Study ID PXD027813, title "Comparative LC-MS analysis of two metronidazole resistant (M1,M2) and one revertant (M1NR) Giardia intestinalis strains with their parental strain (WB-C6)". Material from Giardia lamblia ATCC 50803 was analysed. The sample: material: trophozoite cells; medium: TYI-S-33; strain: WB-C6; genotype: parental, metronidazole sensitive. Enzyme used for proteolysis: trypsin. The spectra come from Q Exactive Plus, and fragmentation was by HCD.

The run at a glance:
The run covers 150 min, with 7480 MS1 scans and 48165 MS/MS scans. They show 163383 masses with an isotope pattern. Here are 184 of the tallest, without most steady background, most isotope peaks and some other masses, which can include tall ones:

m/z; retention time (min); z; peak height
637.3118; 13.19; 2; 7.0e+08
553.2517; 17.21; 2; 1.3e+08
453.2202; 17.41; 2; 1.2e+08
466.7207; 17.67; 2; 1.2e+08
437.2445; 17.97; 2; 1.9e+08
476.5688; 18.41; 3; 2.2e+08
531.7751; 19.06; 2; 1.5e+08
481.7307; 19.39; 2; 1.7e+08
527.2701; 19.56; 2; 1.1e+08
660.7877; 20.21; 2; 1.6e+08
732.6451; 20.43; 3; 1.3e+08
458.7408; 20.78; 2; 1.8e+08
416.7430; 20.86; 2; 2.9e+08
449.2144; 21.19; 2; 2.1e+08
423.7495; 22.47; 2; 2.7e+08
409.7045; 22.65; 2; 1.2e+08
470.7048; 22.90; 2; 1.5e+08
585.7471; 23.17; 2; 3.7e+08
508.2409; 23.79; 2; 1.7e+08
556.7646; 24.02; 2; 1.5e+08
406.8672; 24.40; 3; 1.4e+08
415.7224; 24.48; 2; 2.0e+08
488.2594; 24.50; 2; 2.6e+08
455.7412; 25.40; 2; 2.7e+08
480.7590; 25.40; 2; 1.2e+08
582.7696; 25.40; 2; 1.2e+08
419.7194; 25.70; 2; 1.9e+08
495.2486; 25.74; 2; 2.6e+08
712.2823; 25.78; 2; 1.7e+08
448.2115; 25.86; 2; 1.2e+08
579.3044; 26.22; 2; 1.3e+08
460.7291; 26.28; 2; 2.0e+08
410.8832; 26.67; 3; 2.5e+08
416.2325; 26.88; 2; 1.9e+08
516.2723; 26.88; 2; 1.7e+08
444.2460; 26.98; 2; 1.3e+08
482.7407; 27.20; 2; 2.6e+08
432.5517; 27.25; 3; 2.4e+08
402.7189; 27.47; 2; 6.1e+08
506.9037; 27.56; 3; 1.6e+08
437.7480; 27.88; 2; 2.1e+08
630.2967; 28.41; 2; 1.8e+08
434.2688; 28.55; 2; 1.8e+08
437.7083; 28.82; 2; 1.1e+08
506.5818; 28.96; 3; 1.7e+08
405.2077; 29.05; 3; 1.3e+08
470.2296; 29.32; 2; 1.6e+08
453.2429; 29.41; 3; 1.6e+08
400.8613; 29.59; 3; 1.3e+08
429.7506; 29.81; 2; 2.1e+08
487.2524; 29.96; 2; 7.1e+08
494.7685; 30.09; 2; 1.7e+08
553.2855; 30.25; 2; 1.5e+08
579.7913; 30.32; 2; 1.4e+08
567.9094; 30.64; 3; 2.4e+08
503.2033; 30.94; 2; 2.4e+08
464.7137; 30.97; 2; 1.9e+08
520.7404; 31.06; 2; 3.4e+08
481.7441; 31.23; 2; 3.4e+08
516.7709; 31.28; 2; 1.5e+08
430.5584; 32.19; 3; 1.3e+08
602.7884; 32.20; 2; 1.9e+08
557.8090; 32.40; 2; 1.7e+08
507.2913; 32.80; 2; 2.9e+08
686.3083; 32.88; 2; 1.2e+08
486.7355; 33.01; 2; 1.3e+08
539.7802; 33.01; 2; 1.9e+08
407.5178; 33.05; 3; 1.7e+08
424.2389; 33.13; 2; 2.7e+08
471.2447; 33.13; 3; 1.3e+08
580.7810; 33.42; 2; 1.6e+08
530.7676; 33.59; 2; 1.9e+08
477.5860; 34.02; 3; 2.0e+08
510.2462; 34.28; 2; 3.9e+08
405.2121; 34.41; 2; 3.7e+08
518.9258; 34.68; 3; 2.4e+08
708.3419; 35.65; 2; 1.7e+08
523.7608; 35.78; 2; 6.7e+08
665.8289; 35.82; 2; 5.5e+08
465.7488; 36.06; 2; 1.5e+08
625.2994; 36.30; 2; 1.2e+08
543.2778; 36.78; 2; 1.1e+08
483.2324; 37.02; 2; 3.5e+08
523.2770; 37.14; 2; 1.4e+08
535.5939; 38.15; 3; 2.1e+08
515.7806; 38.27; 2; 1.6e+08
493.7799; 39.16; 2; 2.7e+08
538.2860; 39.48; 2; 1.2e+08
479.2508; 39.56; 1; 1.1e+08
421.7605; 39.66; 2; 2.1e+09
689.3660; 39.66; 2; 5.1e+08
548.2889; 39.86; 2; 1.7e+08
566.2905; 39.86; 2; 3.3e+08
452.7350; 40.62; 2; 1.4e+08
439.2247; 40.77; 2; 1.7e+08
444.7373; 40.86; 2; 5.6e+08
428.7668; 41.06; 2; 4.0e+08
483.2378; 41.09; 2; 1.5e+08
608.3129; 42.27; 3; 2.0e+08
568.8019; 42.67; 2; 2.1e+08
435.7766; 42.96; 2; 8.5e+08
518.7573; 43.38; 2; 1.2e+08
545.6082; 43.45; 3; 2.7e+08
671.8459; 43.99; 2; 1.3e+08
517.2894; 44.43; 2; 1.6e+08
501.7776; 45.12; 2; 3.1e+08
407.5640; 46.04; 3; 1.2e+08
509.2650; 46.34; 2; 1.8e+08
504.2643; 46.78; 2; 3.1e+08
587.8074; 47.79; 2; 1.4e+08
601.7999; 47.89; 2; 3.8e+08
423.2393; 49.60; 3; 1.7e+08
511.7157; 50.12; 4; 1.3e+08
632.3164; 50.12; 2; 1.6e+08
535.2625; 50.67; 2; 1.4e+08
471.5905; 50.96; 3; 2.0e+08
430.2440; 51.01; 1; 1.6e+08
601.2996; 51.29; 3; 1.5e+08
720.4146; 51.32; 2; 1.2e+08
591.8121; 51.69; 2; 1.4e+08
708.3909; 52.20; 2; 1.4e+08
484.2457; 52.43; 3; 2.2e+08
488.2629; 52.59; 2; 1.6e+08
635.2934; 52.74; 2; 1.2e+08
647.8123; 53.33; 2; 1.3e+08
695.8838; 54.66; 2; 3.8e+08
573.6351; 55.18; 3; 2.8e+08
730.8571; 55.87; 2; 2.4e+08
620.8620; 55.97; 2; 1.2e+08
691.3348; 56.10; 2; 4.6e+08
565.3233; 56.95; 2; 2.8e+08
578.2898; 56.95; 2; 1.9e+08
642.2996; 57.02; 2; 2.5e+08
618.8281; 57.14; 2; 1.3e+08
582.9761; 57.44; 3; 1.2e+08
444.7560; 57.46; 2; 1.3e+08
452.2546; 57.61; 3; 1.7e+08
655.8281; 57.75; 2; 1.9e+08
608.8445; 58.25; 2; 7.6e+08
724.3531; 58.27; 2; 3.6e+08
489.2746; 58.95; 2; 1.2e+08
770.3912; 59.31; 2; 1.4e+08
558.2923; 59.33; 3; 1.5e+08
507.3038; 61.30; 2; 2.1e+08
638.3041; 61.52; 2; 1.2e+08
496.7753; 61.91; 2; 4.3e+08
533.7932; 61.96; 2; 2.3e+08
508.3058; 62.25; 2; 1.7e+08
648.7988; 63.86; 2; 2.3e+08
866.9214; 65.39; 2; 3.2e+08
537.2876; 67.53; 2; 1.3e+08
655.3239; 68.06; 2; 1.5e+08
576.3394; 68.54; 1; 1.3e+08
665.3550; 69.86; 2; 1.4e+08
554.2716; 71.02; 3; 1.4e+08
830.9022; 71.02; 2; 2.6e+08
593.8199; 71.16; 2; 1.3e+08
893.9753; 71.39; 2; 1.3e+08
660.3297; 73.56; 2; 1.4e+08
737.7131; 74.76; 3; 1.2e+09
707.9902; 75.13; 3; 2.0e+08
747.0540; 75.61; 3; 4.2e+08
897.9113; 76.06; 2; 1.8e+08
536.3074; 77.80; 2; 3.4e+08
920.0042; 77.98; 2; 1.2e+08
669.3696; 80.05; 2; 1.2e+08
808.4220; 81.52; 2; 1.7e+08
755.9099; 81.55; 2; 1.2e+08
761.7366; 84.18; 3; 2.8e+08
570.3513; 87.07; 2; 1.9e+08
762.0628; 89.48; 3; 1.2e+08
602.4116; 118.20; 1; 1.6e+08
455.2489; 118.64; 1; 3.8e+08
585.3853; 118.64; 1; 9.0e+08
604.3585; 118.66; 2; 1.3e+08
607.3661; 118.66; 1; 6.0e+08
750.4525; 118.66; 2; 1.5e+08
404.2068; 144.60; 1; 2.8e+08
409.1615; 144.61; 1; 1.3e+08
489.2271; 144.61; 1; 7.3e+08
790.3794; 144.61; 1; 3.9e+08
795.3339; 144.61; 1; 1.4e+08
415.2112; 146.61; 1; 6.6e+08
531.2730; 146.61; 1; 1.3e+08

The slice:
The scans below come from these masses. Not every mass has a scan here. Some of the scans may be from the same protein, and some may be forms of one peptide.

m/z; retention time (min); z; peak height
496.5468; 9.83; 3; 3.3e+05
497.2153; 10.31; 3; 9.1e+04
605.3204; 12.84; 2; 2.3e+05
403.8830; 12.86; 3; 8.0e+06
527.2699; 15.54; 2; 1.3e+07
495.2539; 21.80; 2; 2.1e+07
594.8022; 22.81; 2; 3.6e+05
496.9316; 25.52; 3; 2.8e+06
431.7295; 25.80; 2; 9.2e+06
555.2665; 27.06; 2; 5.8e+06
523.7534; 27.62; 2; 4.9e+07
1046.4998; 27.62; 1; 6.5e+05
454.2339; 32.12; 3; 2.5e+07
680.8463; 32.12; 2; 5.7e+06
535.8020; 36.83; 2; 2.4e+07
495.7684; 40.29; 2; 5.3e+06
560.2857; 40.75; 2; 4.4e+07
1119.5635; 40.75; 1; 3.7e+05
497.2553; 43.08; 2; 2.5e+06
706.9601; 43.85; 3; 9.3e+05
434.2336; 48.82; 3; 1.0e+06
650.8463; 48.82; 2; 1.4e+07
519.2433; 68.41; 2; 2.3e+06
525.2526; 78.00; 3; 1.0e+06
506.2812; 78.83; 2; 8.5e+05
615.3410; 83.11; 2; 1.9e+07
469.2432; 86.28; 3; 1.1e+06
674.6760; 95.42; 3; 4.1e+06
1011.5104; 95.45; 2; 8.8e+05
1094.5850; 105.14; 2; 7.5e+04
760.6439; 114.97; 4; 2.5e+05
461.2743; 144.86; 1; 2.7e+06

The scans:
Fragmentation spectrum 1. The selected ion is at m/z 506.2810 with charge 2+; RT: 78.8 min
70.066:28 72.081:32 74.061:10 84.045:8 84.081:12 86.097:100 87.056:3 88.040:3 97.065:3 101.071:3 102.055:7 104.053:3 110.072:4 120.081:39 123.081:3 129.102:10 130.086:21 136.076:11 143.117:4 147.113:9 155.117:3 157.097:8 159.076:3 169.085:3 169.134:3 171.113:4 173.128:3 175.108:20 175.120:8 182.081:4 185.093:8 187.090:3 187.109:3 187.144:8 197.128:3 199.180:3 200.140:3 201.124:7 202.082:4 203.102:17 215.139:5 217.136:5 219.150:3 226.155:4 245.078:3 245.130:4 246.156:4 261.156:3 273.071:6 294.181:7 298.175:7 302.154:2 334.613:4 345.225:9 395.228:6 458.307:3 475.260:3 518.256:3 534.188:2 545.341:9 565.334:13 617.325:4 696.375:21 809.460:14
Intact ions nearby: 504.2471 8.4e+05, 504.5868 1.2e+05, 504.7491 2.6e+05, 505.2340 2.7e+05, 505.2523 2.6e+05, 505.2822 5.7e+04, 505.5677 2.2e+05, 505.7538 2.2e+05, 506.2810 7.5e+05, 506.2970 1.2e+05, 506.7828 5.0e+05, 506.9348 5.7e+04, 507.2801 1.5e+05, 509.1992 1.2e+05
Peak identities: 147.11 y1+ +K, 294.18 y2+ +F, 395.23 y3+ +T, 565.33 y5+ +GL, 696.38 y6+ +M, 809.46 y7+ +I, 203.10 b2+ +TT, 129.10 y1-H2O+, 130.09 y1-NH3+, 185.09 b2-H2O+, 298.18 b3-H2O+, 74.06 a1+, 175.11 a2+, 143.12 internal GL-CO, 171.11 internal GL, 187.14 internal TI-CO, 197.13 internal TI-H2O, 215.14 internal TI, 217.14 internal IM-CO, 245.13 internal IM, 302.15 internal IMG, 84.08 imm. K-NH3, 86.10 imm. L/I, 104.05 imm. M, 120.08 imm. F
Leading candidate: TTIMGLTFK, 99%
From: Proteasome subunit beta (GL50803_0027059, A0A644F3V4)

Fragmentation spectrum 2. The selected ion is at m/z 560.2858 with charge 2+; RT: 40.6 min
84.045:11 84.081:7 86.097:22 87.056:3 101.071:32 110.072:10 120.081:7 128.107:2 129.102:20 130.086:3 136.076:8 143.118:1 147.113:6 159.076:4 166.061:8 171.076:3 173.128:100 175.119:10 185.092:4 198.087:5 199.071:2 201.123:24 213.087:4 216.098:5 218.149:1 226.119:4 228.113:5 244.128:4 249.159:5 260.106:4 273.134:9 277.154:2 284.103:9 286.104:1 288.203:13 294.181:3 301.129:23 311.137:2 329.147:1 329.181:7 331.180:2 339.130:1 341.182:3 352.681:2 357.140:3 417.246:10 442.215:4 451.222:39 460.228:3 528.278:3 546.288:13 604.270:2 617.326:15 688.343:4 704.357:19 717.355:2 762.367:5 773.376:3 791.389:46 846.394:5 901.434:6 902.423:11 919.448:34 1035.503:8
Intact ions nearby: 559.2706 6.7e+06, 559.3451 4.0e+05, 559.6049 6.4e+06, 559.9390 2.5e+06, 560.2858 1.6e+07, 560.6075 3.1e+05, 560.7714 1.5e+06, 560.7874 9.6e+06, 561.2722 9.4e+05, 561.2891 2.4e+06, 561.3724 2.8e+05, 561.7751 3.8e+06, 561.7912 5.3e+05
Peak identities: 175.12 y1+ +R, 288.20 y2+ +L, 417.25 y3+ +E, 546.29 y4+ +E, 617.33 y5+ +A, 704.36 y6+ +S, 352.68 y6++, 791.39 y7+ +S, 919.45 y8+ +Q, 460.23 y8++, 201.12 b2+ +SI, 329.18 b3+ +Q, 528.28 y4-H2O+, 773.38 y7-H2O+, 901.43 y8-H2O+, 902.42 y8-NH3+, 451.22 y8-H2O++, 173.13 a2+, 159.08 internal SA, 198.09 internal QS-H2O, 216.10 internal QS, 84.05 imm. E-H2O, 86.10 imm. L/I, 101.07 imm. Q
Leading candidate: SIQSSAEELR, 99%
From: Uncharacterized protein (GL50803_0013584, A8BYL1)

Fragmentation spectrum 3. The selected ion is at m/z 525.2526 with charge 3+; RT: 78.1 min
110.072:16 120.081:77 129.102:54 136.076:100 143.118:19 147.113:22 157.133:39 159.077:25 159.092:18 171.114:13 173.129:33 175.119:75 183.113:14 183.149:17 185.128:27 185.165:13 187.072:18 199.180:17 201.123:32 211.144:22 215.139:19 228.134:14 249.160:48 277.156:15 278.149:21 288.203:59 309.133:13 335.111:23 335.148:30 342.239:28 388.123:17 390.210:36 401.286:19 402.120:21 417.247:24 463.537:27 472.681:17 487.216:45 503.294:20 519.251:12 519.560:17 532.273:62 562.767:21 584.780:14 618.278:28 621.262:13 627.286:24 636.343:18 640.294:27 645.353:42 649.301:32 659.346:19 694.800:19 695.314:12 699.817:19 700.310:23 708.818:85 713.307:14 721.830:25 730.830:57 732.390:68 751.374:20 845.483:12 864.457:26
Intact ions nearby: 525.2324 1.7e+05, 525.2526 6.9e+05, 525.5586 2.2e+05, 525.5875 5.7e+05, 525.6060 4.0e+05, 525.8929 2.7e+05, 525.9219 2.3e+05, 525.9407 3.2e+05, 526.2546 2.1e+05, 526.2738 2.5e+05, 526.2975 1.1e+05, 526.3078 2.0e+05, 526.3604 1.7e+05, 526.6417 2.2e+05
Peak identities: 175.12 y1+ +R, 288.20 y2+ +L, 401.29 y3+ +I, 584.78 y9++, 649.30 y10++ +E, 730.83 y11++ +Y, 277.16 b2+ +IY, 640.29 y10-H2O++, 721.83 y11-H2O++, 249.16 a2+, 519.25 prec-H2O+++, 136.08 imm. Y
Leading candidate: IYELEEETQILR, carrying a calcium ion in place of two protons (+37.947 Da) at an undetermined site, 90%
From: Uncharacterized protein (GL50803_0013584, A8BYL1)

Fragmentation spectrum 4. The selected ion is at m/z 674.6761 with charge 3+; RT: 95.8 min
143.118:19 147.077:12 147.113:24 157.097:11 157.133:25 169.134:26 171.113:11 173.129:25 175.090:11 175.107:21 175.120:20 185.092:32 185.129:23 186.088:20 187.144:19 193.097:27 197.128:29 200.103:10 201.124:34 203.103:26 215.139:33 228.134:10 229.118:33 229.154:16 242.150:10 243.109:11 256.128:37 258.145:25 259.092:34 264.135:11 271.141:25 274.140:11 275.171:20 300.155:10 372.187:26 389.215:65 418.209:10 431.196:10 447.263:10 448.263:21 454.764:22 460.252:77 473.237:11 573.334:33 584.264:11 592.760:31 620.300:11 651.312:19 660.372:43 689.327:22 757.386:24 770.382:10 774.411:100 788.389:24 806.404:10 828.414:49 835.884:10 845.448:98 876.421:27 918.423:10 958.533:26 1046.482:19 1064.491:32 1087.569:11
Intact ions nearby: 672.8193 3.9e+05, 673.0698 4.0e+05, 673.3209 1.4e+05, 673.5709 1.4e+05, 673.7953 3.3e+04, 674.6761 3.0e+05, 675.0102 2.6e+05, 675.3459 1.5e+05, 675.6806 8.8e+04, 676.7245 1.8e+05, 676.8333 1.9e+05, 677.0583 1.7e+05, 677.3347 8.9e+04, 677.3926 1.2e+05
Peak identities: 147.11 y1+ +K, 275.17 y2+ +Q, 389.22 y3+ +N, 460.25 y4+ +A, 573.33 y5+ +L, 660.37 y6+ +S, 774.41 y7+ +N, 845.45 y8+ +A, 958.53 y9+ +L, 1087.57 y10+ +E, 203.10 b2+ +TT, 274.14 b3+ +A, 473.24 b5+ +AQ, 620.30 b6+ +F, 806.40 b8+ +SV, 1064.49 b10+ +EE, 258.15 y2-NH3+, 372.19 y3-NH3+, 757.39 y7-NH3+, 828.41 y8-NH3+, 185.09 b2-H2O+, 256.13 b3-H2O+, 689.33 b7-H2O+, 788.39 b8-H2O+, 918.42 b9-NH3+, 1046.48 b10-H2O+, 175.11 a2+, 157.13 internal LA-CO, 173.13 internal SL-CO, 185.13 internal LA, 186.09 internal AN, 200.10 internal AQ, 201.12 internal SL, 229.12 internal VE, 243.11 internal NQ, 259.09 internal EE, 271.14 internal AAQ, 418.21 internal AAQF
Leading candidate: TTAAQFSVEELANSLANQK, 99%
From: Uncharacterized protein (GL50803_0013584, A8BYL1)

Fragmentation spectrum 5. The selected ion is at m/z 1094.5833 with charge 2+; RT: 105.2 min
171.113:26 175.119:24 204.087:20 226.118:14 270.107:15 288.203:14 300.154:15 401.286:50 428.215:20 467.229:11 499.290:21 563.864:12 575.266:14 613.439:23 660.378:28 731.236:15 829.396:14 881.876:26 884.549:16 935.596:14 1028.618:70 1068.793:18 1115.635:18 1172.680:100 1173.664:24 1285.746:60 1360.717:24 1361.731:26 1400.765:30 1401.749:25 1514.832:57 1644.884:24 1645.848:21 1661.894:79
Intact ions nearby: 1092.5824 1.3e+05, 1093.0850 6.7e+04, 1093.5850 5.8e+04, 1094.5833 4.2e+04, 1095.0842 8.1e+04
Peak identities: 175.12 y1+ +R, 288.20 y2+ +L, 401.29 y3+ +I, 613.44 y5+ +LV, 884.55 y8+ +GVD, 1028.62 y10+ +GS, 1115.64 y11+ +S, 1172.68 y12+ +G, 1285.75 y13+ +L, 1400.77 y14+ +D, 1514.83 y15+ +N, 1661.89 y16+ +F, 171.11 b2+ +AV, 300.15 b3+ +E, 428.22 b5+ +AG, 1644.88 y16-NH3+
Leading candidate: AVEAGVFNDLGSGSGVDLVILR, 70%; AVEAGVFNDLGSGSGVDLVIIR, 30%
From: Proteasome subunit beta (GL50803_0027059, A0A644F3V4)

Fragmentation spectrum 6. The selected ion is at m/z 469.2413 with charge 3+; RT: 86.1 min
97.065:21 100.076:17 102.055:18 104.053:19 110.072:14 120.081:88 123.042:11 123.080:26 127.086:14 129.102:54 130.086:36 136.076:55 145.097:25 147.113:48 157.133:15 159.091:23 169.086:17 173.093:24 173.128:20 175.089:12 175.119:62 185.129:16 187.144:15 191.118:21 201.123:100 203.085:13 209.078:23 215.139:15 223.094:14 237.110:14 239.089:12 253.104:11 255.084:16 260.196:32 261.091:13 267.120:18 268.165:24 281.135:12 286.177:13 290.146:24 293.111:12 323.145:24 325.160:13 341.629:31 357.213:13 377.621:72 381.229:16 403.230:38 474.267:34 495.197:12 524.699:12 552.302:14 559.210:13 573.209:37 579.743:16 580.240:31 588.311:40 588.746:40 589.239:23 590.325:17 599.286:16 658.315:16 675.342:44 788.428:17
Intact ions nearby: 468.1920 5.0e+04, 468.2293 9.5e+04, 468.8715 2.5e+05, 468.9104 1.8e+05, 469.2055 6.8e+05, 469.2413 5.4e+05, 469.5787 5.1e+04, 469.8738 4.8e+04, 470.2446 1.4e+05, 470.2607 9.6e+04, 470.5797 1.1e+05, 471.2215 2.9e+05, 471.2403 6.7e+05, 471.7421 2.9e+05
Peak identities: 175.12 y1+ +R, 290.15 y2+ +D, 403.23 y3+ +L, 474.27 y4+ +A, 588.31 y5+ +N, 675.34 y6+ +S, 788.43 y7+ +L, 173.09 b2+ +AT, 286.18 b3+ +L, 357.21 b4+ +A, 658.32 y6-NH3+, 268.17 b3-H2O+, 599.29 b6-H2O+, 145.10 a2+, 102.06 imm. E, 104.05 imm. M
Leading candidate: ATLAMELSNALDR at M+1, 90%
From: Uncharacterized protein (GL50803_0013584, A8BYL1)

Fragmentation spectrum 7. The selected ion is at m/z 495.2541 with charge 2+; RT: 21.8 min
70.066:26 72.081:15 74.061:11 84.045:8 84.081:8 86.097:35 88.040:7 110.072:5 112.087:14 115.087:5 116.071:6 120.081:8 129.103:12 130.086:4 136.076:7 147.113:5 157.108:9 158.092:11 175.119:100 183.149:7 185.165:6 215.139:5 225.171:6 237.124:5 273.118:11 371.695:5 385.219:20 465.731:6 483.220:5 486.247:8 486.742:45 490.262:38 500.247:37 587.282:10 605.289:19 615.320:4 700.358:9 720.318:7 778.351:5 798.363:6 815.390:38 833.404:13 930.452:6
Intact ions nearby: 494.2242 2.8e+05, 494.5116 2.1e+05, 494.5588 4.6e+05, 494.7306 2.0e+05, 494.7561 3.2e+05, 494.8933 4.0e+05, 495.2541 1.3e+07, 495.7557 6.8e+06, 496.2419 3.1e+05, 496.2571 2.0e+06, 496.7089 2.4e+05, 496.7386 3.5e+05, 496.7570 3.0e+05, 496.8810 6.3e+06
Peak identities: 175.12 y1+ +R, 490.26 y4+ +SLD, 605.29 y5+ +D, 720.32 y6+ +D, 833.40 y7+ +I, 385.22 b3+ +RID, 500.25 b4+ +D, 587.28 b5+ +S, 700.36 b6+ +L, 815.39 b7+ +D, 157.11 y1-H2O+, 158.09 y1-NH3+, 273.12 y2-NH3+, 237.12 y4-NH3++, 483.22 b4-NH3+, 798.36 b7-NH3+, 486.25 prec-H2O++, 486.74 prec-NH3++, 86.10 imm. L/I, 88.04 imm. D, 112.09 imm. R-NH3
Leading candidate: RIDDSLDR, 99%
From: Uncharacterized protein (GL50803_0013584, A8BYL1)

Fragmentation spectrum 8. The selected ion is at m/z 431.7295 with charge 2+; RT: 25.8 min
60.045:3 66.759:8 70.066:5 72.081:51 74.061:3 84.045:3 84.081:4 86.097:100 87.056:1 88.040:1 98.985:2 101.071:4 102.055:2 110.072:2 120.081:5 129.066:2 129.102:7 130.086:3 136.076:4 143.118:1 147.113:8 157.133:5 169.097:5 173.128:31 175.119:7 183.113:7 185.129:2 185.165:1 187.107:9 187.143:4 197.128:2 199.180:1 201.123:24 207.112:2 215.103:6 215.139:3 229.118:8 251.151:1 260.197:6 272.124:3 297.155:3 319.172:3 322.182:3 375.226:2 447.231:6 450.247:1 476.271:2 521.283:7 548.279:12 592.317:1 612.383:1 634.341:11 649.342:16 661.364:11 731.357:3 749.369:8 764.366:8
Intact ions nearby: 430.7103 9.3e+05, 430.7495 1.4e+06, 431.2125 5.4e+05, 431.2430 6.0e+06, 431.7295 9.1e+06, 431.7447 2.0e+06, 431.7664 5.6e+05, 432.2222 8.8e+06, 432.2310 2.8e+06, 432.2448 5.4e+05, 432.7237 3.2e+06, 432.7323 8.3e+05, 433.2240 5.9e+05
Peak identities: 147.11 y1+ +K, 260.20 y2+ +L, 476.27 y4+ +SE, 634.34 y6+ +GT, 749.37 y7+ +D, 229.12 b2+ +LD, 129.10 y1-H2O+, 130.09 y1-NH3+, 731.36 y7-H2O+, 201.12 a2+, 60.05 imm. S, 74.06 imm. T, 84.05 imm. E-H2O, 84.08 imm. K-NH3, 86.10 imm. L/I, 88.04 imm. D, 102.06 imm. E
Leading candidate: LDGTSELK, 80%
From: Proteasome subunit beta (GL50803_0027059, A0A644F3V4), if the peptide is right
Further peaks fit a co-eluting peptide: VDGAAQFR (2+, m/z 432.22): 175.12 y1+, 215.10 b2+, 272.12 b3+, 450.25 y3+, 521.28 y4+, 592.32 y5+, 649.34 y6+, 764.37 y7+

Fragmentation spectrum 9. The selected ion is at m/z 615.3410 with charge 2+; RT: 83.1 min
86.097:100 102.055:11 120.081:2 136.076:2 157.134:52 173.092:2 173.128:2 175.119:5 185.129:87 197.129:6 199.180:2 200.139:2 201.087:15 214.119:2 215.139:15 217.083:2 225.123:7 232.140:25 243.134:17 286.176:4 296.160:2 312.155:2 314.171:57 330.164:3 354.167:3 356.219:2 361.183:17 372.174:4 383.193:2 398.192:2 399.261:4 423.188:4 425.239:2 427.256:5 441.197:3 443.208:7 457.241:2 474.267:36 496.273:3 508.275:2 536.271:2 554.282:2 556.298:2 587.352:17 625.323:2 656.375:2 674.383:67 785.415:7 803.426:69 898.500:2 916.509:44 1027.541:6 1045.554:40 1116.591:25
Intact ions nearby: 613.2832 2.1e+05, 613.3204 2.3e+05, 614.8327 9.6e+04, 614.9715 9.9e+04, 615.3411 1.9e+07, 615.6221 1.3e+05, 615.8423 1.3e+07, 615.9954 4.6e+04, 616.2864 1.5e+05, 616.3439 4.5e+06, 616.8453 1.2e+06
Peak identities: 175.12 y1+ +R, 232.14 y2+ +G, 361.18 y3+ +E, 474.27 y4+ +L, 587.35 y5+ +I, 674.38 y6+ +S, 803.43 y7+ +E, 916.51 y8+ +L, 1045.55 y9+ +E, 1116.59 y10+ +A, 185.13 b2+ +IA, 314.17 b3+ +E, 427.26 b4+ +L, 556.30 b5+ +E, 457.24 y4-NH3+, 656.38 y6-H2O+, 785.42 y7-H2O+, 898.50 y8-H2O+, 1027.54 y9-H2O+, 296.16 b3-H2O+, 625.32 b6-H2O+, 157.13 a2+, 286.18 a3+, 399.26 a4+, 173.09 internal AE-CO, 201.09 internal AE, 215.14 internal EL-CO, 217.08 internal ES, 225.12 internal EL-H2O, 243.13 internal EL, 312.16 internal LES-H2O, 330.16 internal LES, 354.17 internal ELE-H2O, 356.22 internal ILE, 372.17 internal ELE, 86.10 imm. L/I, 102.06 imm. E
Leading candidate: IAELESILEGR, 99%
From: Uncharacterized protein (GL50803_0013584, A8BYL1)

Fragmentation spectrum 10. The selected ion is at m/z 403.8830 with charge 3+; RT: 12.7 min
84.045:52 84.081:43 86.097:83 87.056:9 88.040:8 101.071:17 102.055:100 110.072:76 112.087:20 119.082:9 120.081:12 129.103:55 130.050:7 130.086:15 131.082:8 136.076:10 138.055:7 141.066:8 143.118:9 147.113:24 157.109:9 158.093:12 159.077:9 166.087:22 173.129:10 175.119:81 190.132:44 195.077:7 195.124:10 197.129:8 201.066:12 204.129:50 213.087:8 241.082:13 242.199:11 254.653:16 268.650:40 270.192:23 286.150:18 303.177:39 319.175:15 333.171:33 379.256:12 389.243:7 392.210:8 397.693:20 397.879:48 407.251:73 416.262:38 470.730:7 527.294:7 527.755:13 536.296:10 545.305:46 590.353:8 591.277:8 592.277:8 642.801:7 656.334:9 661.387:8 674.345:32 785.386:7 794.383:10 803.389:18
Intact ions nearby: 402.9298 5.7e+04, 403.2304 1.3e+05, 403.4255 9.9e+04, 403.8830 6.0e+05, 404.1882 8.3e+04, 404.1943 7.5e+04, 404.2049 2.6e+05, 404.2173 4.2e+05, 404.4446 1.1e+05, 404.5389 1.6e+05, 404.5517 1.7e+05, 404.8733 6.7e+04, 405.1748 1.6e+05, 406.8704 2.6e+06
Peak identities: 175.12 y1+ +R, 303.18 y2+ +Q, 416.26 y3+ +I, 545.31 y4+ +E, 674.35 y5+ +E, 803.39 y6+ +E, 470.73 y7++ +H, 270.19 b2+ +RI, 407.25 b3+ +H, 204.13 b3++, 536.30 b4+ +E, 268.65 b4++, 333.17 b5++ +E, 794.38 b6+ +E, 397.69 b6++, 157.11 y1-H2O+, 158.09 y1-NH3+, 286.15 y2-NH3+, 527.29 y4-H2O+, 656.33 y5-H2O+, 785.39 y6-H2O+, 389.24 b3-H2O+, 195.12 b3-H2O++, 242.20 a2+, 379.26 a3+, 397.88 prec-H2O+++, 84.05 imm. E-H2O, 86.10 imm. L/I, 101.07 imm. Q, 102.06 imm. E, 110.07 imm. H, 112.09 imm. R-NH3
Leading candidate: RIHEEEIQR, 99%
From: Uncharacterized protein (GL50803_0013584, A8BYL1)

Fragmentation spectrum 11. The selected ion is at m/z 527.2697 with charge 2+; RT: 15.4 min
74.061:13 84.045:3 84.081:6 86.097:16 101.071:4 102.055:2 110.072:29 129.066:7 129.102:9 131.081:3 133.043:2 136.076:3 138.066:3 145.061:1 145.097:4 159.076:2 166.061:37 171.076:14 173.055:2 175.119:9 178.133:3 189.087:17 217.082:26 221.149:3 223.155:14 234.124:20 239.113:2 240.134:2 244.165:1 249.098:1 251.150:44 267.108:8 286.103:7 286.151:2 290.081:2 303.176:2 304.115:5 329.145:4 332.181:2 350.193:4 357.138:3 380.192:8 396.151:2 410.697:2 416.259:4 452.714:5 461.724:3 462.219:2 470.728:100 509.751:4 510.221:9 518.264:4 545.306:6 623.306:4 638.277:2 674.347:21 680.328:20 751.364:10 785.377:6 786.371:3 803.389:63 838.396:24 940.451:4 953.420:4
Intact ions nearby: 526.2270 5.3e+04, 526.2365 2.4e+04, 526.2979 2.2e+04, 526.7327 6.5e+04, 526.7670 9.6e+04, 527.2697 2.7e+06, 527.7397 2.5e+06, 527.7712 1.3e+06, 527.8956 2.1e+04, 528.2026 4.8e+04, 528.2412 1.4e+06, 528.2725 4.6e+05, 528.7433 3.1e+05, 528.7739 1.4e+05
Relative to scan 10, the neutral mass is about 156.10 Da lighter. Recurring here: that scan's y1+, y2+, y3+, y4+, y5+, y6+ and y7++. Moved by the same mass: scan 10's b3+ to 251.15 (b2+ here), b4+ to 380.19 (b3+ here), b6+ to 638.28 (b5+ here).
Peak identities: 175.12 y1+ +R, 303.18 y2+ +Q, 416.26 y3+ +I, 545.31 y4+ +E, 674.35 y5+ +E, 803.39 y6+ +E, 940.45 y7+ +H, 470.73 y7++, 251.15 b2+ +IH, 380.19 b3+ +E, 638.28 b5+ +EE, 751.36 b6+ +I, 286.15 y2-NH3+, 785.38 y6-H2O+, 461.72 y7-H2O++, 462.22 y7-NH3++, 223.16 a2+, 518.26 prec-H2O++, 239.11 internal HE-CO, 249.10 internal HE-H2O, 267.11 internal HE, 396.15 internal HEE, 84.05 imm. E-H2O, 86.10 imm. L/I, 101.07 imm. Q, 102.06 imm. E, 110.07 imm. H
Leading candidate: IHEEEIQR, 99%
From: Uncharacterized protein (GL50803_0013584, A8BYL1)

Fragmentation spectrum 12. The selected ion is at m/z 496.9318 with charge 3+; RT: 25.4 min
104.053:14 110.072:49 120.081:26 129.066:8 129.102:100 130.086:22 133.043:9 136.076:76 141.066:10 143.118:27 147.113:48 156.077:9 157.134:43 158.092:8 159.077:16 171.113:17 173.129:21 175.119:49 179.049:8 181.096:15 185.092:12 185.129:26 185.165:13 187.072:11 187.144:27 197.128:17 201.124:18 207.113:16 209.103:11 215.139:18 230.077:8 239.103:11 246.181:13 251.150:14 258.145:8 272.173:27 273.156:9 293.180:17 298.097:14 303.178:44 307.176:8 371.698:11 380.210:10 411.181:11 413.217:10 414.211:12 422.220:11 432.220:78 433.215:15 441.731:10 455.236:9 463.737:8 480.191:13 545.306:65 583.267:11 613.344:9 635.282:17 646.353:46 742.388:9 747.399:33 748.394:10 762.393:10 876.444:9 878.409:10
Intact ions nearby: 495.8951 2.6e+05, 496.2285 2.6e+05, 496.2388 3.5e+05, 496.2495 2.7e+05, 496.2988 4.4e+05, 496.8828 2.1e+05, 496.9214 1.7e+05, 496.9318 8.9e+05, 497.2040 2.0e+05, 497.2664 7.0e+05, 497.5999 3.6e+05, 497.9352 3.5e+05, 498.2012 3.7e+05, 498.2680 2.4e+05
Peak identities: 175.12 y1+ +R, 303.18 y2+ +Q, 432.22 y3+ +E, 545.31 y4+ +I, 273.16 y4++, 646.35 y5+ +T, 747.40 y6+ +T, 876.44 y7+ +E, 613.34 b5+, 307.18 b5++, 742.39 b6+ +E, 371.70 b6++, 422.22 b7++ +T, 158.09 y1-NH3+, 414.21 y3-H2O+, 413.22 b7-H2O++, 463.74 b8-H2O++, 187.14 internal TI-CO, 197.13 internal TI-H2O, 209.10 internal HA, 215.14 internal TI, 251.15 internal IH, 110.07 imm. H, 136.08 imm. Y
Leading candidate: KIHAYETTIEQR, 99%
From: Uncharacterized protein (GL50803_0013584, A8BYL1)

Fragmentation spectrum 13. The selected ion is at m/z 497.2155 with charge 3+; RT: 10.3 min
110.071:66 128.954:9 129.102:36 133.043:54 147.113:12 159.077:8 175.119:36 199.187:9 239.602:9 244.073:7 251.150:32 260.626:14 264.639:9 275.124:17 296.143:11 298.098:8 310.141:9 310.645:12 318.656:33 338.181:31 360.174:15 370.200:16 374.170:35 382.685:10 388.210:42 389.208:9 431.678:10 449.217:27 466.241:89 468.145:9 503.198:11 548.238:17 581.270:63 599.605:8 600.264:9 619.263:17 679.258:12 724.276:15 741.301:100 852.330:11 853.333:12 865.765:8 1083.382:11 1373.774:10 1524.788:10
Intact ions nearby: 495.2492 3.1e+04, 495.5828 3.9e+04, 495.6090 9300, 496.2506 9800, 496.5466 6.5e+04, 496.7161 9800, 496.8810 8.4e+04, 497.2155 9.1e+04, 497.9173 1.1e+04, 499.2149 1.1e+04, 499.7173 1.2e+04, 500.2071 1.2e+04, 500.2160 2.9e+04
Peak identities: 175.12 y1+ +R, 338.18 y2+ +Y, 466.24 y3+ +Q, 581.27 y4+ +D, 741.30 y5+ +C(cam), 251.15 b2+ +LH, 388.21 b3+ +H, 548.24 b4+ +C(cam), 310.14 b5++ +A, 374.17 b6++ +Q, 449.22 y3-NH3+, 724.28 y5-NH3+, 852.33 y6-NH3+, 1083.38 y8-NH3+, 679.26 y10-NH3++, 370.20 b3-H2O+, 275.12 internal HH, 298.10 internal HC(cam), 110.07 imm. H, 133.04 imm. C(cam), 310.65 b5++ isotope, 853.33 y6-NH3+ isotope
Leading candidate: LHHC(cam)AQC(cam)DQYR at M+2, 99%
From: Uncharacterized protein (GL50803_0013584, A8BYL1)

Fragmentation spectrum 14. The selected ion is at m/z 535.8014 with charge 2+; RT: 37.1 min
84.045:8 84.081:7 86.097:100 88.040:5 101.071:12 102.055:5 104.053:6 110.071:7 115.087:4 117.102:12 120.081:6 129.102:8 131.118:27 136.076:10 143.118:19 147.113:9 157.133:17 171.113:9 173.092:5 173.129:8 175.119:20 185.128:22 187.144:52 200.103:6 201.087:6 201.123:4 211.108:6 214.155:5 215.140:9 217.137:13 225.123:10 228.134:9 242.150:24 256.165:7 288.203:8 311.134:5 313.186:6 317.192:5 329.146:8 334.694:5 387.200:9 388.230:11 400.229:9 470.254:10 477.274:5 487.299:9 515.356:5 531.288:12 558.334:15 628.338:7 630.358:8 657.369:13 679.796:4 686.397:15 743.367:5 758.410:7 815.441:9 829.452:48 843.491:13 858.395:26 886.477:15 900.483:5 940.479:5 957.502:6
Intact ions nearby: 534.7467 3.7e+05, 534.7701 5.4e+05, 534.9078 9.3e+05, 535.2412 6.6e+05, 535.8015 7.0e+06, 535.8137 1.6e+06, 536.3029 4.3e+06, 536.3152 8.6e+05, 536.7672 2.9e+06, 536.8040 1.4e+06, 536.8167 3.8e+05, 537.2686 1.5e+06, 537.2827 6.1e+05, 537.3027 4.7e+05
Peak identities: 175.12 y1+ +R, 317.19 y3+ +AA, 388.23 y4+ +A, 487.30 y5+ +V, 558.33 y6+ +A, 686.40 y7+ +Q, 815.44 y8+ +E, 886.48 y9+ +A, 957.50 y10+ +A, 185.13 b2+ +LA, 256.17 b3+ +A, 940.48 y10-NH3+, 470.25 y10-H2O++, 157.13 a2+, 242.15 internal AVA, 311.13 internal AEQ-H2O, 313.19 internal AVAA, 329.15 internal AEQ, 84.05 imm. E-H2O, 86.10 imm. L/I, 101.07 imm. Q, 102.06 imm. E
Leading candidate: LAAEQAVAAAR, 99%
From: Uncharacterized protein (GL50803_0013584, A8BYL1)
Further peaks fit a co-eluting peptide: TIDDLQPDR (2+, m/z 536.77): 215.14 b2+, 387.20 y3+, 628.34 y5+, 743.37 y6+, 858.40 y7+

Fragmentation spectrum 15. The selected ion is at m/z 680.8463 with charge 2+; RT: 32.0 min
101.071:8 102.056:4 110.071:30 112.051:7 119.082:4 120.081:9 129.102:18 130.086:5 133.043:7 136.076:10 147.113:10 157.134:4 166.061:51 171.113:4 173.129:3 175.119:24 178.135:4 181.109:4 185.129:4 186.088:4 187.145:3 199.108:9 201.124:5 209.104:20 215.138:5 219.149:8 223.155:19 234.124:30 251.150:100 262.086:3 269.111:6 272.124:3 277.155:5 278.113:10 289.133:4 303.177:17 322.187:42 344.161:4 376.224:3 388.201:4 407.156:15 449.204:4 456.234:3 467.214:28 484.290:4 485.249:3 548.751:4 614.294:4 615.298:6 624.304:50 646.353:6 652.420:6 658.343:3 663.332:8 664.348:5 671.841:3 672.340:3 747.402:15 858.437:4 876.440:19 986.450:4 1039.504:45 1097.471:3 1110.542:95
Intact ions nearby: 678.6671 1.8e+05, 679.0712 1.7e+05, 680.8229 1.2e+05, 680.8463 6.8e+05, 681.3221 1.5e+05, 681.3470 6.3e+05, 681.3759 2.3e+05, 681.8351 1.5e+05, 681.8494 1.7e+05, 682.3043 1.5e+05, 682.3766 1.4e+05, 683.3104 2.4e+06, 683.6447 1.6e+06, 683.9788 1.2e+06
Compared with scan 12, the neutral mass is about 128.10 Da lighter. Recurring here: scan 12's y1+, y2+, y5+, y6+ and y7+. Shifted by that mass: that scan's b5+ to 485.25 (b4+ here), b6+ to 614.29 (b5+ here).
Peak identities: 175.12 y1+ +R, 303.18 y2+ +Q, 646.35 y5+ +TIE, 747.40 y6+ +T, 876.44 y7+ +E, 1039.50 y8+ +Y, 1110.54 y9+ +A, 624.30 y10++ +H, 251.15 b2+ +IH, 322.19 b3+ +A, 485.25 b4+ +Y, 614.29 b5+ +E, 858.44 y7-H2O+, 615.30 y10-H2O++, 456.23 b8-H2O++, 223.16 a2+, 671.84 prec-H2O++, 181.11 internal HA-CO, 187.15 internal TI-CO, 209.10 internal HA, 215.14 internal TI, 101.07 imm. Q, 102.06 imm. E, 110.07 imm. H, 136.08 imm. Y, 672.34 prec-H2O++ isotope
Leading candidate: IHAYETTIEQR, 99%
From: Uncharacterized protein (GL50803_0013584, A8BYL1)

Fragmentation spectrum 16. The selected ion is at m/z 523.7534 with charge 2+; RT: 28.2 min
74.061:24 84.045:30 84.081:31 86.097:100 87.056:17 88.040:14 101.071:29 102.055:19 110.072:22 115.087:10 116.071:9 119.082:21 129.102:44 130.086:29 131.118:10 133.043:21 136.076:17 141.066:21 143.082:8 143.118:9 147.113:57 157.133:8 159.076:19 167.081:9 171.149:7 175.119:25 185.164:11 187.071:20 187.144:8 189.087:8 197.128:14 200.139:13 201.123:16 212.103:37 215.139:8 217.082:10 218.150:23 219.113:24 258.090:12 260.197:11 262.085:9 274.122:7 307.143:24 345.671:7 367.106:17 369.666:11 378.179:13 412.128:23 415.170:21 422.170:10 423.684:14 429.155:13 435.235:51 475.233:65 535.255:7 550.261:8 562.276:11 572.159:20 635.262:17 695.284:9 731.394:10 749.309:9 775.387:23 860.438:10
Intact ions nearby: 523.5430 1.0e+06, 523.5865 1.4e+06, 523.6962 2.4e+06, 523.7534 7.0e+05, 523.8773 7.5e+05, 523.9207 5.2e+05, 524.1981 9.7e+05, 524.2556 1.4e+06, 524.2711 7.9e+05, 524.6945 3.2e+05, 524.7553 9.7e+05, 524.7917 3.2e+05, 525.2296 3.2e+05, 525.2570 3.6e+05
Peak identities: 147.11 y1+ +K, 260.20 y2+ +L, 731.39 y6+, 860.44 y7+ +E, 187.07 b2+ +AD, 129.10 y1-H2O+, 130.09 y1-NH3+, 159.08 a2+, 84.05 imm. E-H2O, 84.08 imm. K-NH3, 86.10 imm. L/I, 87.06 imm. N, 88.04 imm. D, 102.06 imm. E
Leading candidate: ADEENEVLK, 99%
From: Uncharacterized protein (GL50803_0013584, A8BYL1)

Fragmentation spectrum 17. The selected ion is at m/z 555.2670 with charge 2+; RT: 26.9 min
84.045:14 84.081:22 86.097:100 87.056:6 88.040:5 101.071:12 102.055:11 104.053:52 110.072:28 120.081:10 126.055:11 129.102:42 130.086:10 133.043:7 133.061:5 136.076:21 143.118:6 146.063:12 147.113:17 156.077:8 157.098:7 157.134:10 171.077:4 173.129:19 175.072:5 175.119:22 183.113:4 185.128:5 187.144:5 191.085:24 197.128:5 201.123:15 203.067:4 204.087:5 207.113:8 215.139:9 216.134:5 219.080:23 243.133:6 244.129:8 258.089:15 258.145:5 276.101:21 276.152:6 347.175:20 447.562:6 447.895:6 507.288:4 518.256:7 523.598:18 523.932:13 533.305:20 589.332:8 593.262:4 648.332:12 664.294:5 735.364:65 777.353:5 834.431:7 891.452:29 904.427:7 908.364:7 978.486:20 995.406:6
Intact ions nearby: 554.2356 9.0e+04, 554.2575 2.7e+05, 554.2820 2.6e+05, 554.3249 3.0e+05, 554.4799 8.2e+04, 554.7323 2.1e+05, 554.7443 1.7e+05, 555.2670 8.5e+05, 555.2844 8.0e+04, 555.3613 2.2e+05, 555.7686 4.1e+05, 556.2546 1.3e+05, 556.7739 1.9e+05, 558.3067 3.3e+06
Peak identities: 175.12 y1+ +R, 533.31 y5+, 648.33 y6+ +D, 735.36 y7+ +S, 834.43 y8+ +V, 891.45 y9+ +G, 978.49 y10+ +S, 219.08 b2+ +MS, 276.10 b3+ +G, 258.09 b3-H2O+, 191.09 a2+, 244.13 internal SGV, 258.15 internal SAV, 88.04 imm. D, 104.05 imm. M
Leading candidate: MSGVSDTSAVR, 99%
From: Uncharacterized protein (GL50803_0013584, A8BYL1)

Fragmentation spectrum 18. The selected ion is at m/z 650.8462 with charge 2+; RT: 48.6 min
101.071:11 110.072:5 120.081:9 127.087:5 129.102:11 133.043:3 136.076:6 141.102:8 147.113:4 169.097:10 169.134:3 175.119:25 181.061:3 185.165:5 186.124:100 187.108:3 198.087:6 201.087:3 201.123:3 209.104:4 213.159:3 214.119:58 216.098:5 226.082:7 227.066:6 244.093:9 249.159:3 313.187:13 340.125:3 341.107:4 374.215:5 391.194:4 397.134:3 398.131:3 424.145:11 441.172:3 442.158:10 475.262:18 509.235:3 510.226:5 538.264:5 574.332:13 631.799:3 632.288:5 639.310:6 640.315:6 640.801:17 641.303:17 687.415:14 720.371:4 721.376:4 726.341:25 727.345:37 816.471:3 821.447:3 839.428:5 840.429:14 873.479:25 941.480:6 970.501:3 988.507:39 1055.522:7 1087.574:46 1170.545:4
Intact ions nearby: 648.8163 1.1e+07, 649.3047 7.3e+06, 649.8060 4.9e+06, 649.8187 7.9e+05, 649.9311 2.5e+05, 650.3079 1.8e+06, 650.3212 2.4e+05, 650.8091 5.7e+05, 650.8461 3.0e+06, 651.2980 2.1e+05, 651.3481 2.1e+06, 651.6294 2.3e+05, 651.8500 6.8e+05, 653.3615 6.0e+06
Peak identities: 175.12 y1+ +R, 374.22 y3+ +AQ, 475.26 y4+ +T, 574.33 y5+ +V, 687.42 y6+ +L, 873.48 y8+ +GE, 988.51 y9+ +D, 1087.57 y10+ +V, 214.12 b2+ +NV, 313.19 b3+ +V, 970.50 y9-H2O+, 186.12 a2+, 185.17 internal LV-CO, 201.12 internal VT, 213.16 internal LV, 101.07 imm. Q
Leading candidate: NVVDGELVTAQR, 99%
From: Uncharacterized protein (GL50803_0013584, A8BYL1)

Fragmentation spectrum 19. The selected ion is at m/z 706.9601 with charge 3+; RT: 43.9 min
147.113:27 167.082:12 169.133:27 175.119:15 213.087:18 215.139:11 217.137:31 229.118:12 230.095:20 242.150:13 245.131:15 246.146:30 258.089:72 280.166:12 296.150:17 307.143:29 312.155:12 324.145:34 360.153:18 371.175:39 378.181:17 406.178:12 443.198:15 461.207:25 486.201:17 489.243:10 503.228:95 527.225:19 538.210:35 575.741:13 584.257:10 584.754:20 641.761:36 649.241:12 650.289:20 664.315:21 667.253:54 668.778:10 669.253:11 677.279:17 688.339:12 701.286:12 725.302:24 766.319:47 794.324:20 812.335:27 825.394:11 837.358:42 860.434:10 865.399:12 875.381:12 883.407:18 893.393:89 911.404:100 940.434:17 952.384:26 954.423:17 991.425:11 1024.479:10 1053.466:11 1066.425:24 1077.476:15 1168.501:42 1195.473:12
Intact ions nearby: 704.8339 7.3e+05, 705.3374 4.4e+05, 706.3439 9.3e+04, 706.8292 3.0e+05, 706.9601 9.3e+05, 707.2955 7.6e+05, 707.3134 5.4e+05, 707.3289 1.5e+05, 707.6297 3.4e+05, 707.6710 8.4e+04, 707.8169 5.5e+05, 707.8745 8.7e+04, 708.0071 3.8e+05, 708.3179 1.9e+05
Peak identities: 147.11 y1+ +K, 307.14 y2+ +C(cam), 378.18 y3+ +A, 538.21 y4+ +C(cam), 667.25 y5+ +E, 766.32 y6+ +V, 837.36 y7+ +A, 952.38 y8+ +D, 1066.43 y9+ +N, 1195.47 y10+ +E, 324.15 b2+ +HW, 664.32 b5+ +KPD, 527.23 b8++ +MEE, 641.76 b10++ +ND, 677.28 b11++ +A, 649.24 y5-H2O+, 575.74 b9-NH3++, 296.15 a2+, 701.29 prec-NH3+++
Leading candidate: HWKPDMEENDAVEC(cam)AC(cam)K, 99%
From: Proteasome subunit beta (GL50803_0027059, A0A644F3V4)

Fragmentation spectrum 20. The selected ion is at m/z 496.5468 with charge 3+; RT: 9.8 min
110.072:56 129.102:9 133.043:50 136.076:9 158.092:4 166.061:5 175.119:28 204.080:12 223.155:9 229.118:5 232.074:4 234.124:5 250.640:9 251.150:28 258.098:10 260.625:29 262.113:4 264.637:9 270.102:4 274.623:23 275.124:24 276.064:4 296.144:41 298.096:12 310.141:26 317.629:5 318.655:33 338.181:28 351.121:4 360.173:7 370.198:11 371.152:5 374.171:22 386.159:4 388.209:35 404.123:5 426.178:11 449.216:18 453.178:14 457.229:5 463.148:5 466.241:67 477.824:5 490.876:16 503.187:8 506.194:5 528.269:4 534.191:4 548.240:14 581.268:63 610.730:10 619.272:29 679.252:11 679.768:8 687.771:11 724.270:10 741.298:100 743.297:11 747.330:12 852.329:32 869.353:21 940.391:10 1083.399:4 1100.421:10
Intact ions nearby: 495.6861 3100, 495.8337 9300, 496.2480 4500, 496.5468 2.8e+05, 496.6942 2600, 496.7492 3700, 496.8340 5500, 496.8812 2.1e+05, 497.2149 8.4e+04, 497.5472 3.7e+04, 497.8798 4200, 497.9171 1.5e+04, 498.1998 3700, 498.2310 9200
Peak identities: 175.12 y1+ +R, 338.18 y2+ +Y, 466.24 y3+ +Q, 581.27 y4+ +D, 741.30 y5+ +C(cam), 371.15 y5++, 869.35 y6+ +Q, 940.39 y7+ +A, 1100.42 y8+ +C(cam), 687.77 y10++ +HH, 251.15 b2+ +LH, 388.21 b3+ +H, 548.24 b4+ +C(cam), 274.62 b4++, 619.27 b5+ +A, 310.14 b5++, 747.33 b6+ +Q, 374.17 b6++, 158.09 y1-NH3+, 449.22 y3-NH3+, 724.27 y5-NH3+, 852.33 y6-NH3+, 426.18 y6-H2O++, 1083.40 y8-NH3+, 610.73 y9-NH3++, 370.20 b3-H2O+, 503.19 b8-NH3++, 223.16 a2+, 490.88 prec-NH3+++, 204.08 internal C(cam)A-CO, 232.07 internal C(cam)A, 270.10 internal HC(cam)-CO, 275.12 internal HH, 276.06 internal C(cam)D, 298.10 internal HC(cam), 404.12 internal QC(cam)D, 506.19 internal HHC(cam)A, 110.07 imm. H, 133.04 imm. C(cam), 136.08 imm. Y
Leading candidate: LHHC(cam)AQC(cam)DQYR, 99%
From: Uncharacterized protein (GL50803_0013584, A8BYL1)

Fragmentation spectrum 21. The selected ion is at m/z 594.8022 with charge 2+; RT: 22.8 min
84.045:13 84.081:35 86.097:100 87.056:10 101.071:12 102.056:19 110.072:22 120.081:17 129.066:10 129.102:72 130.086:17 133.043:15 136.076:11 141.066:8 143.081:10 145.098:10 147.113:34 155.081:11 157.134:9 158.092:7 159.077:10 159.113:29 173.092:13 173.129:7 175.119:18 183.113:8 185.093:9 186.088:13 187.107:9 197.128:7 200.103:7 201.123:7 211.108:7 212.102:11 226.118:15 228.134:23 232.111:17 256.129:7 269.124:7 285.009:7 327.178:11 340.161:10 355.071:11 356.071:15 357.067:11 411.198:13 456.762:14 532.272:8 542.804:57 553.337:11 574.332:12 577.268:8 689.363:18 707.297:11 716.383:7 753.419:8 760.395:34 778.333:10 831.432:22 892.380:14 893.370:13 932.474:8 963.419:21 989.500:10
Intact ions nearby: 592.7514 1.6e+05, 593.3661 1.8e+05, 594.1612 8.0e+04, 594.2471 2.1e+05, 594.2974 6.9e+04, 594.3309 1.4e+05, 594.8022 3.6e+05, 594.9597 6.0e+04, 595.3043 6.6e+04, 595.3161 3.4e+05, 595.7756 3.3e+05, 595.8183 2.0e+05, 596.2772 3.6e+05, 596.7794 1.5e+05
Peak identities: 175.12 y1+ +R, 574.33 y6+, 689.36 y7+ +D, 760.40 y8+ +A, 831.43 y9+ +A, 932.47 y10+ +T, 989.50 y11+ +G, 129.07 b2+ +AG, 200.10 b3+ +A, 158.09 y1-NH3+, 340.16 b5-H2O+, 411.20 b6-H2O+, 101.07 a2+
Leading candidate: AGAGTAADTAAVGR, 99%
From: Proteasome subunit beta (GL50803_0027059, A0A644F3V4)

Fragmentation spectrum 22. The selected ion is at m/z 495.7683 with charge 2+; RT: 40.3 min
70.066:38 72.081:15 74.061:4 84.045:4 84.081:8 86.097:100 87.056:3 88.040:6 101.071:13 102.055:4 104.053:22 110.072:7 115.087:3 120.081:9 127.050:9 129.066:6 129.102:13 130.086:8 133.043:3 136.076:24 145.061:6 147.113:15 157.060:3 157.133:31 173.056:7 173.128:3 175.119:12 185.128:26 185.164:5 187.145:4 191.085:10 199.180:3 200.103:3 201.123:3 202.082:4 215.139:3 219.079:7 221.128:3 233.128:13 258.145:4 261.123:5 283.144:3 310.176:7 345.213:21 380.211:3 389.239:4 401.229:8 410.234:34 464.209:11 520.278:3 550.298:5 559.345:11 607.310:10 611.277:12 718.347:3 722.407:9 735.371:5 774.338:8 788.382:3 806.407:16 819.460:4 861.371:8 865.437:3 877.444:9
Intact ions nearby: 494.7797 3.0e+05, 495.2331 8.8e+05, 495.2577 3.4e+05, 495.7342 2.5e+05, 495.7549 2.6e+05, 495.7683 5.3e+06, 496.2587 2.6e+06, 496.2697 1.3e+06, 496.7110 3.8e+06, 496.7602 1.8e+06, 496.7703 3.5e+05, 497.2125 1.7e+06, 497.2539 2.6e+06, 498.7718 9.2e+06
Peak identities: 147.11 y1+ +K, 389.24 y3+ +LE, 520.28 y4+ +M, 607.31 y5+ +S, 735.37 y6+ +Q, 806.41 y7+ +A, 877.44 y8+ +A, 185.13 b2+ +LA, 129.10 y1-H2O+, 130.09 y1-NH3+, 258.15 y2-H2O+, 718.35 y6-NH3+, 157.13 a2+, 84.05 imm. E-H2O, 84.08 imm. K-NH3, 86.10 imm. L/I, 101.07 imm. Q, 102.06 imm. E, 104.05 imm. M
Leading candidate: LAAQSMLEK, 99%
From: Proteasome subunit beta (GL50803_0027059, A0A644F3V4)
Further peaks fit a co-eluting peptide: MSYFSSDR (2+, m/z 496.71): 175.12 y1+, 219.08 b2+, 464.21 y4+, 611.28 y5+, 774.34 y6+, 861.37 y7+

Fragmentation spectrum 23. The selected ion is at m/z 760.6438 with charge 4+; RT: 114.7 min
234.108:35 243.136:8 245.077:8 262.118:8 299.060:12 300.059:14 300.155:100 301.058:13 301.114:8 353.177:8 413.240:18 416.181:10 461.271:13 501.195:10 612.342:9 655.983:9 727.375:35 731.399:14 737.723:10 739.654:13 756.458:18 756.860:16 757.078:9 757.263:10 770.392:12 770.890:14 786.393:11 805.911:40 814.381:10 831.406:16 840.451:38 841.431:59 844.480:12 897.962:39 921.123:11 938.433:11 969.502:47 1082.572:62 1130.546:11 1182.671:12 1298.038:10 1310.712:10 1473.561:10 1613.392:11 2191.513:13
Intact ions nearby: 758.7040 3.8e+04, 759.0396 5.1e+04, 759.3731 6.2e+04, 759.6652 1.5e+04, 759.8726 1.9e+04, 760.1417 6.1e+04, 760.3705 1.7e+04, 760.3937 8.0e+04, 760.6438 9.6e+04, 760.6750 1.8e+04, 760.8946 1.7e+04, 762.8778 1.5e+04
Peak identities: 461.27 y4+, 727.38 y6+ +HE, 840.45 y7+ +I, 969.50 y8+ +E, 1082.57 y9+ +L, 1310.71 y11+ +EV, 770.39 y13++ +ND, 805.91 y14++ +A, 841.43 y15++ +A, 897.96 y16++ +I, 300.16 b3+ +DAL, 413.24 b4+ +L, 612.34 b6+ +AQ, 1130.55 b10+, 243.14 internal LE, 245.08 internal DE, 262.12 internal FN, 301.11 internal AND, 770.89 y13++ isotope
Leading candidate: DALLAQFNEQLIAANDEVLEIHESQVK at M+2, 99%
From: Uncharacterized protein (GL50803_0013584, A8BYL1)

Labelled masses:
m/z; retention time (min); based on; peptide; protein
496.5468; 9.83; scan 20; LHHC(cam)AQC(cam)DQYR; Uncharacterized protein (A8BYL1)
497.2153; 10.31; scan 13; LHHC(cam)AQC(cam)DQYR at M+2; Uncharacterized protein (A8BYL1)
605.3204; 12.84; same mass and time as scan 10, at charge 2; RIHEEEIQR; Uncharacterized protein (A8BYL1)
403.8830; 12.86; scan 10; RIHEEEIQR; Uncharacterized protein (A8BYL1)
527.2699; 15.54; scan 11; IHEEEIQR; Uncharacterized protein (A8BYL1)
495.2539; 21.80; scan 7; RIDDSLDR; Uncharacterized protein (A8BYL1)
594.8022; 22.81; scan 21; AGAGTAADTAAVGR; Proteasome subunit beta (A0A644F3V4)
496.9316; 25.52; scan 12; KIHAYETTIEQR; Uncharacterized protein (A8BYL1)
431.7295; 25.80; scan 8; LDGTSELK (uncertain); Proteasome subunit beta (A0A644F3V4), if the peptide is right
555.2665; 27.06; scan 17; MSGVSDTSAVR; Uncharacterized protein (A8BYL1)
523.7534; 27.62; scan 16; ADEENEVLK; Uncharacterized protein (A8BYL1)
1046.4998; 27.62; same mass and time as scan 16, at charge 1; ADEENEVLK; Uncharacterized protein (A8BYL1)
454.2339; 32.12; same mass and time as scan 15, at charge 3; IHAYETTIEQR; Uncharacterized protein (A8BYL1)
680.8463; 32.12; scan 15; IHAYETTIEQR; Uncharacterized protein (A8BYL1)
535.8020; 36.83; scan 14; LAAEQAVAAAR; Uncharacterized protein (A8BYL1)
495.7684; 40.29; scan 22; LAAQSMLEK; Proteasome subunit beta (A0A644F3V4)
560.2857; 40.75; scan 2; SIQSSAEELR; Uncharacterized protein (A8BYL1)
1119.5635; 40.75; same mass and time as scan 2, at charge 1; SIQSSAEELR; Uncharacterized protein (A8BYL1)
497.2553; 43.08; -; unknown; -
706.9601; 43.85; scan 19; HWKPDMEENDAVEC(cam)AC(cam)K; Proteasome subunit beta (A0A644F3V4)
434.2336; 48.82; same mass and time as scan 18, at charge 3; NVVDGELVTAQR; Uncharacterized protein (A8BYL1)
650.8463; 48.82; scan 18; NVVDGELVTAQR; Uncharacterized protein (A8BYL1)
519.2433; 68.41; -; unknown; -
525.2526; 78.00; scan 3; IYELEEETQILR plus a calcium ion in place of two protons (+37.947 Da), site not determined; Uncharacterized protein (A8BYL1)
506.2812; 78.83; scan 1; TTIMGLTFK; Proteasome subunit beta (A0A644F3V4)
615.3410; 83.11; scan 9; IAELESILEGR; Uncharacterized protein (A8BYL1)
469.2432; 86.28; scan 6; ATLAMELSNALDR at M+1; Uncharacterized protein (A8BYL1)
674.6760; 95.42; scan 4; TTAAQFSVEELANSLANQK; Uncharacterized protein (A8BYL1)
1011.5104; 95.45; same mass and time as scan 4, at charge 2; TTAAQFSVEELANSLANQK; Uncharacterized protein (A8BYL1)
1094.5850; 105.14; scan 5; AVEAGVFNDLGSGSGVDLVILR (I or L uncertain); Proteasome subunit beta (A0A644F3V4)
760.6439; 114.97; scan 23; DALLAQFNEQLIAANDEVLEIHESQVK at M+2; Uncharacterized protein (A8BYL1)
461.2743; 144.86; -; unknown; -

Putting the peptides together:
- Scans 1, 5, 19, 21 and 22: 5 peptides of Proteasome subunit beta (GL50803_0027059, A0A644F3V4). These scans cover residues 42-50, 85-98 and 173-220 of its 247 residues. Scan 8 may belong here too.
- Scans 2, 3, 4, 6, 7, 9, 10, 11, 12, 13, 14, 15, 16, 17, 18, 20 and 23: 16 peptides of Uncharacterized protein (GL50803_0013584, A8BYL1). These scans cover residues 28-35, 38-70, 119-142, 154-164, 173-203, 214-222, 231-257, 266-285 and 288-299 of its 386 residues.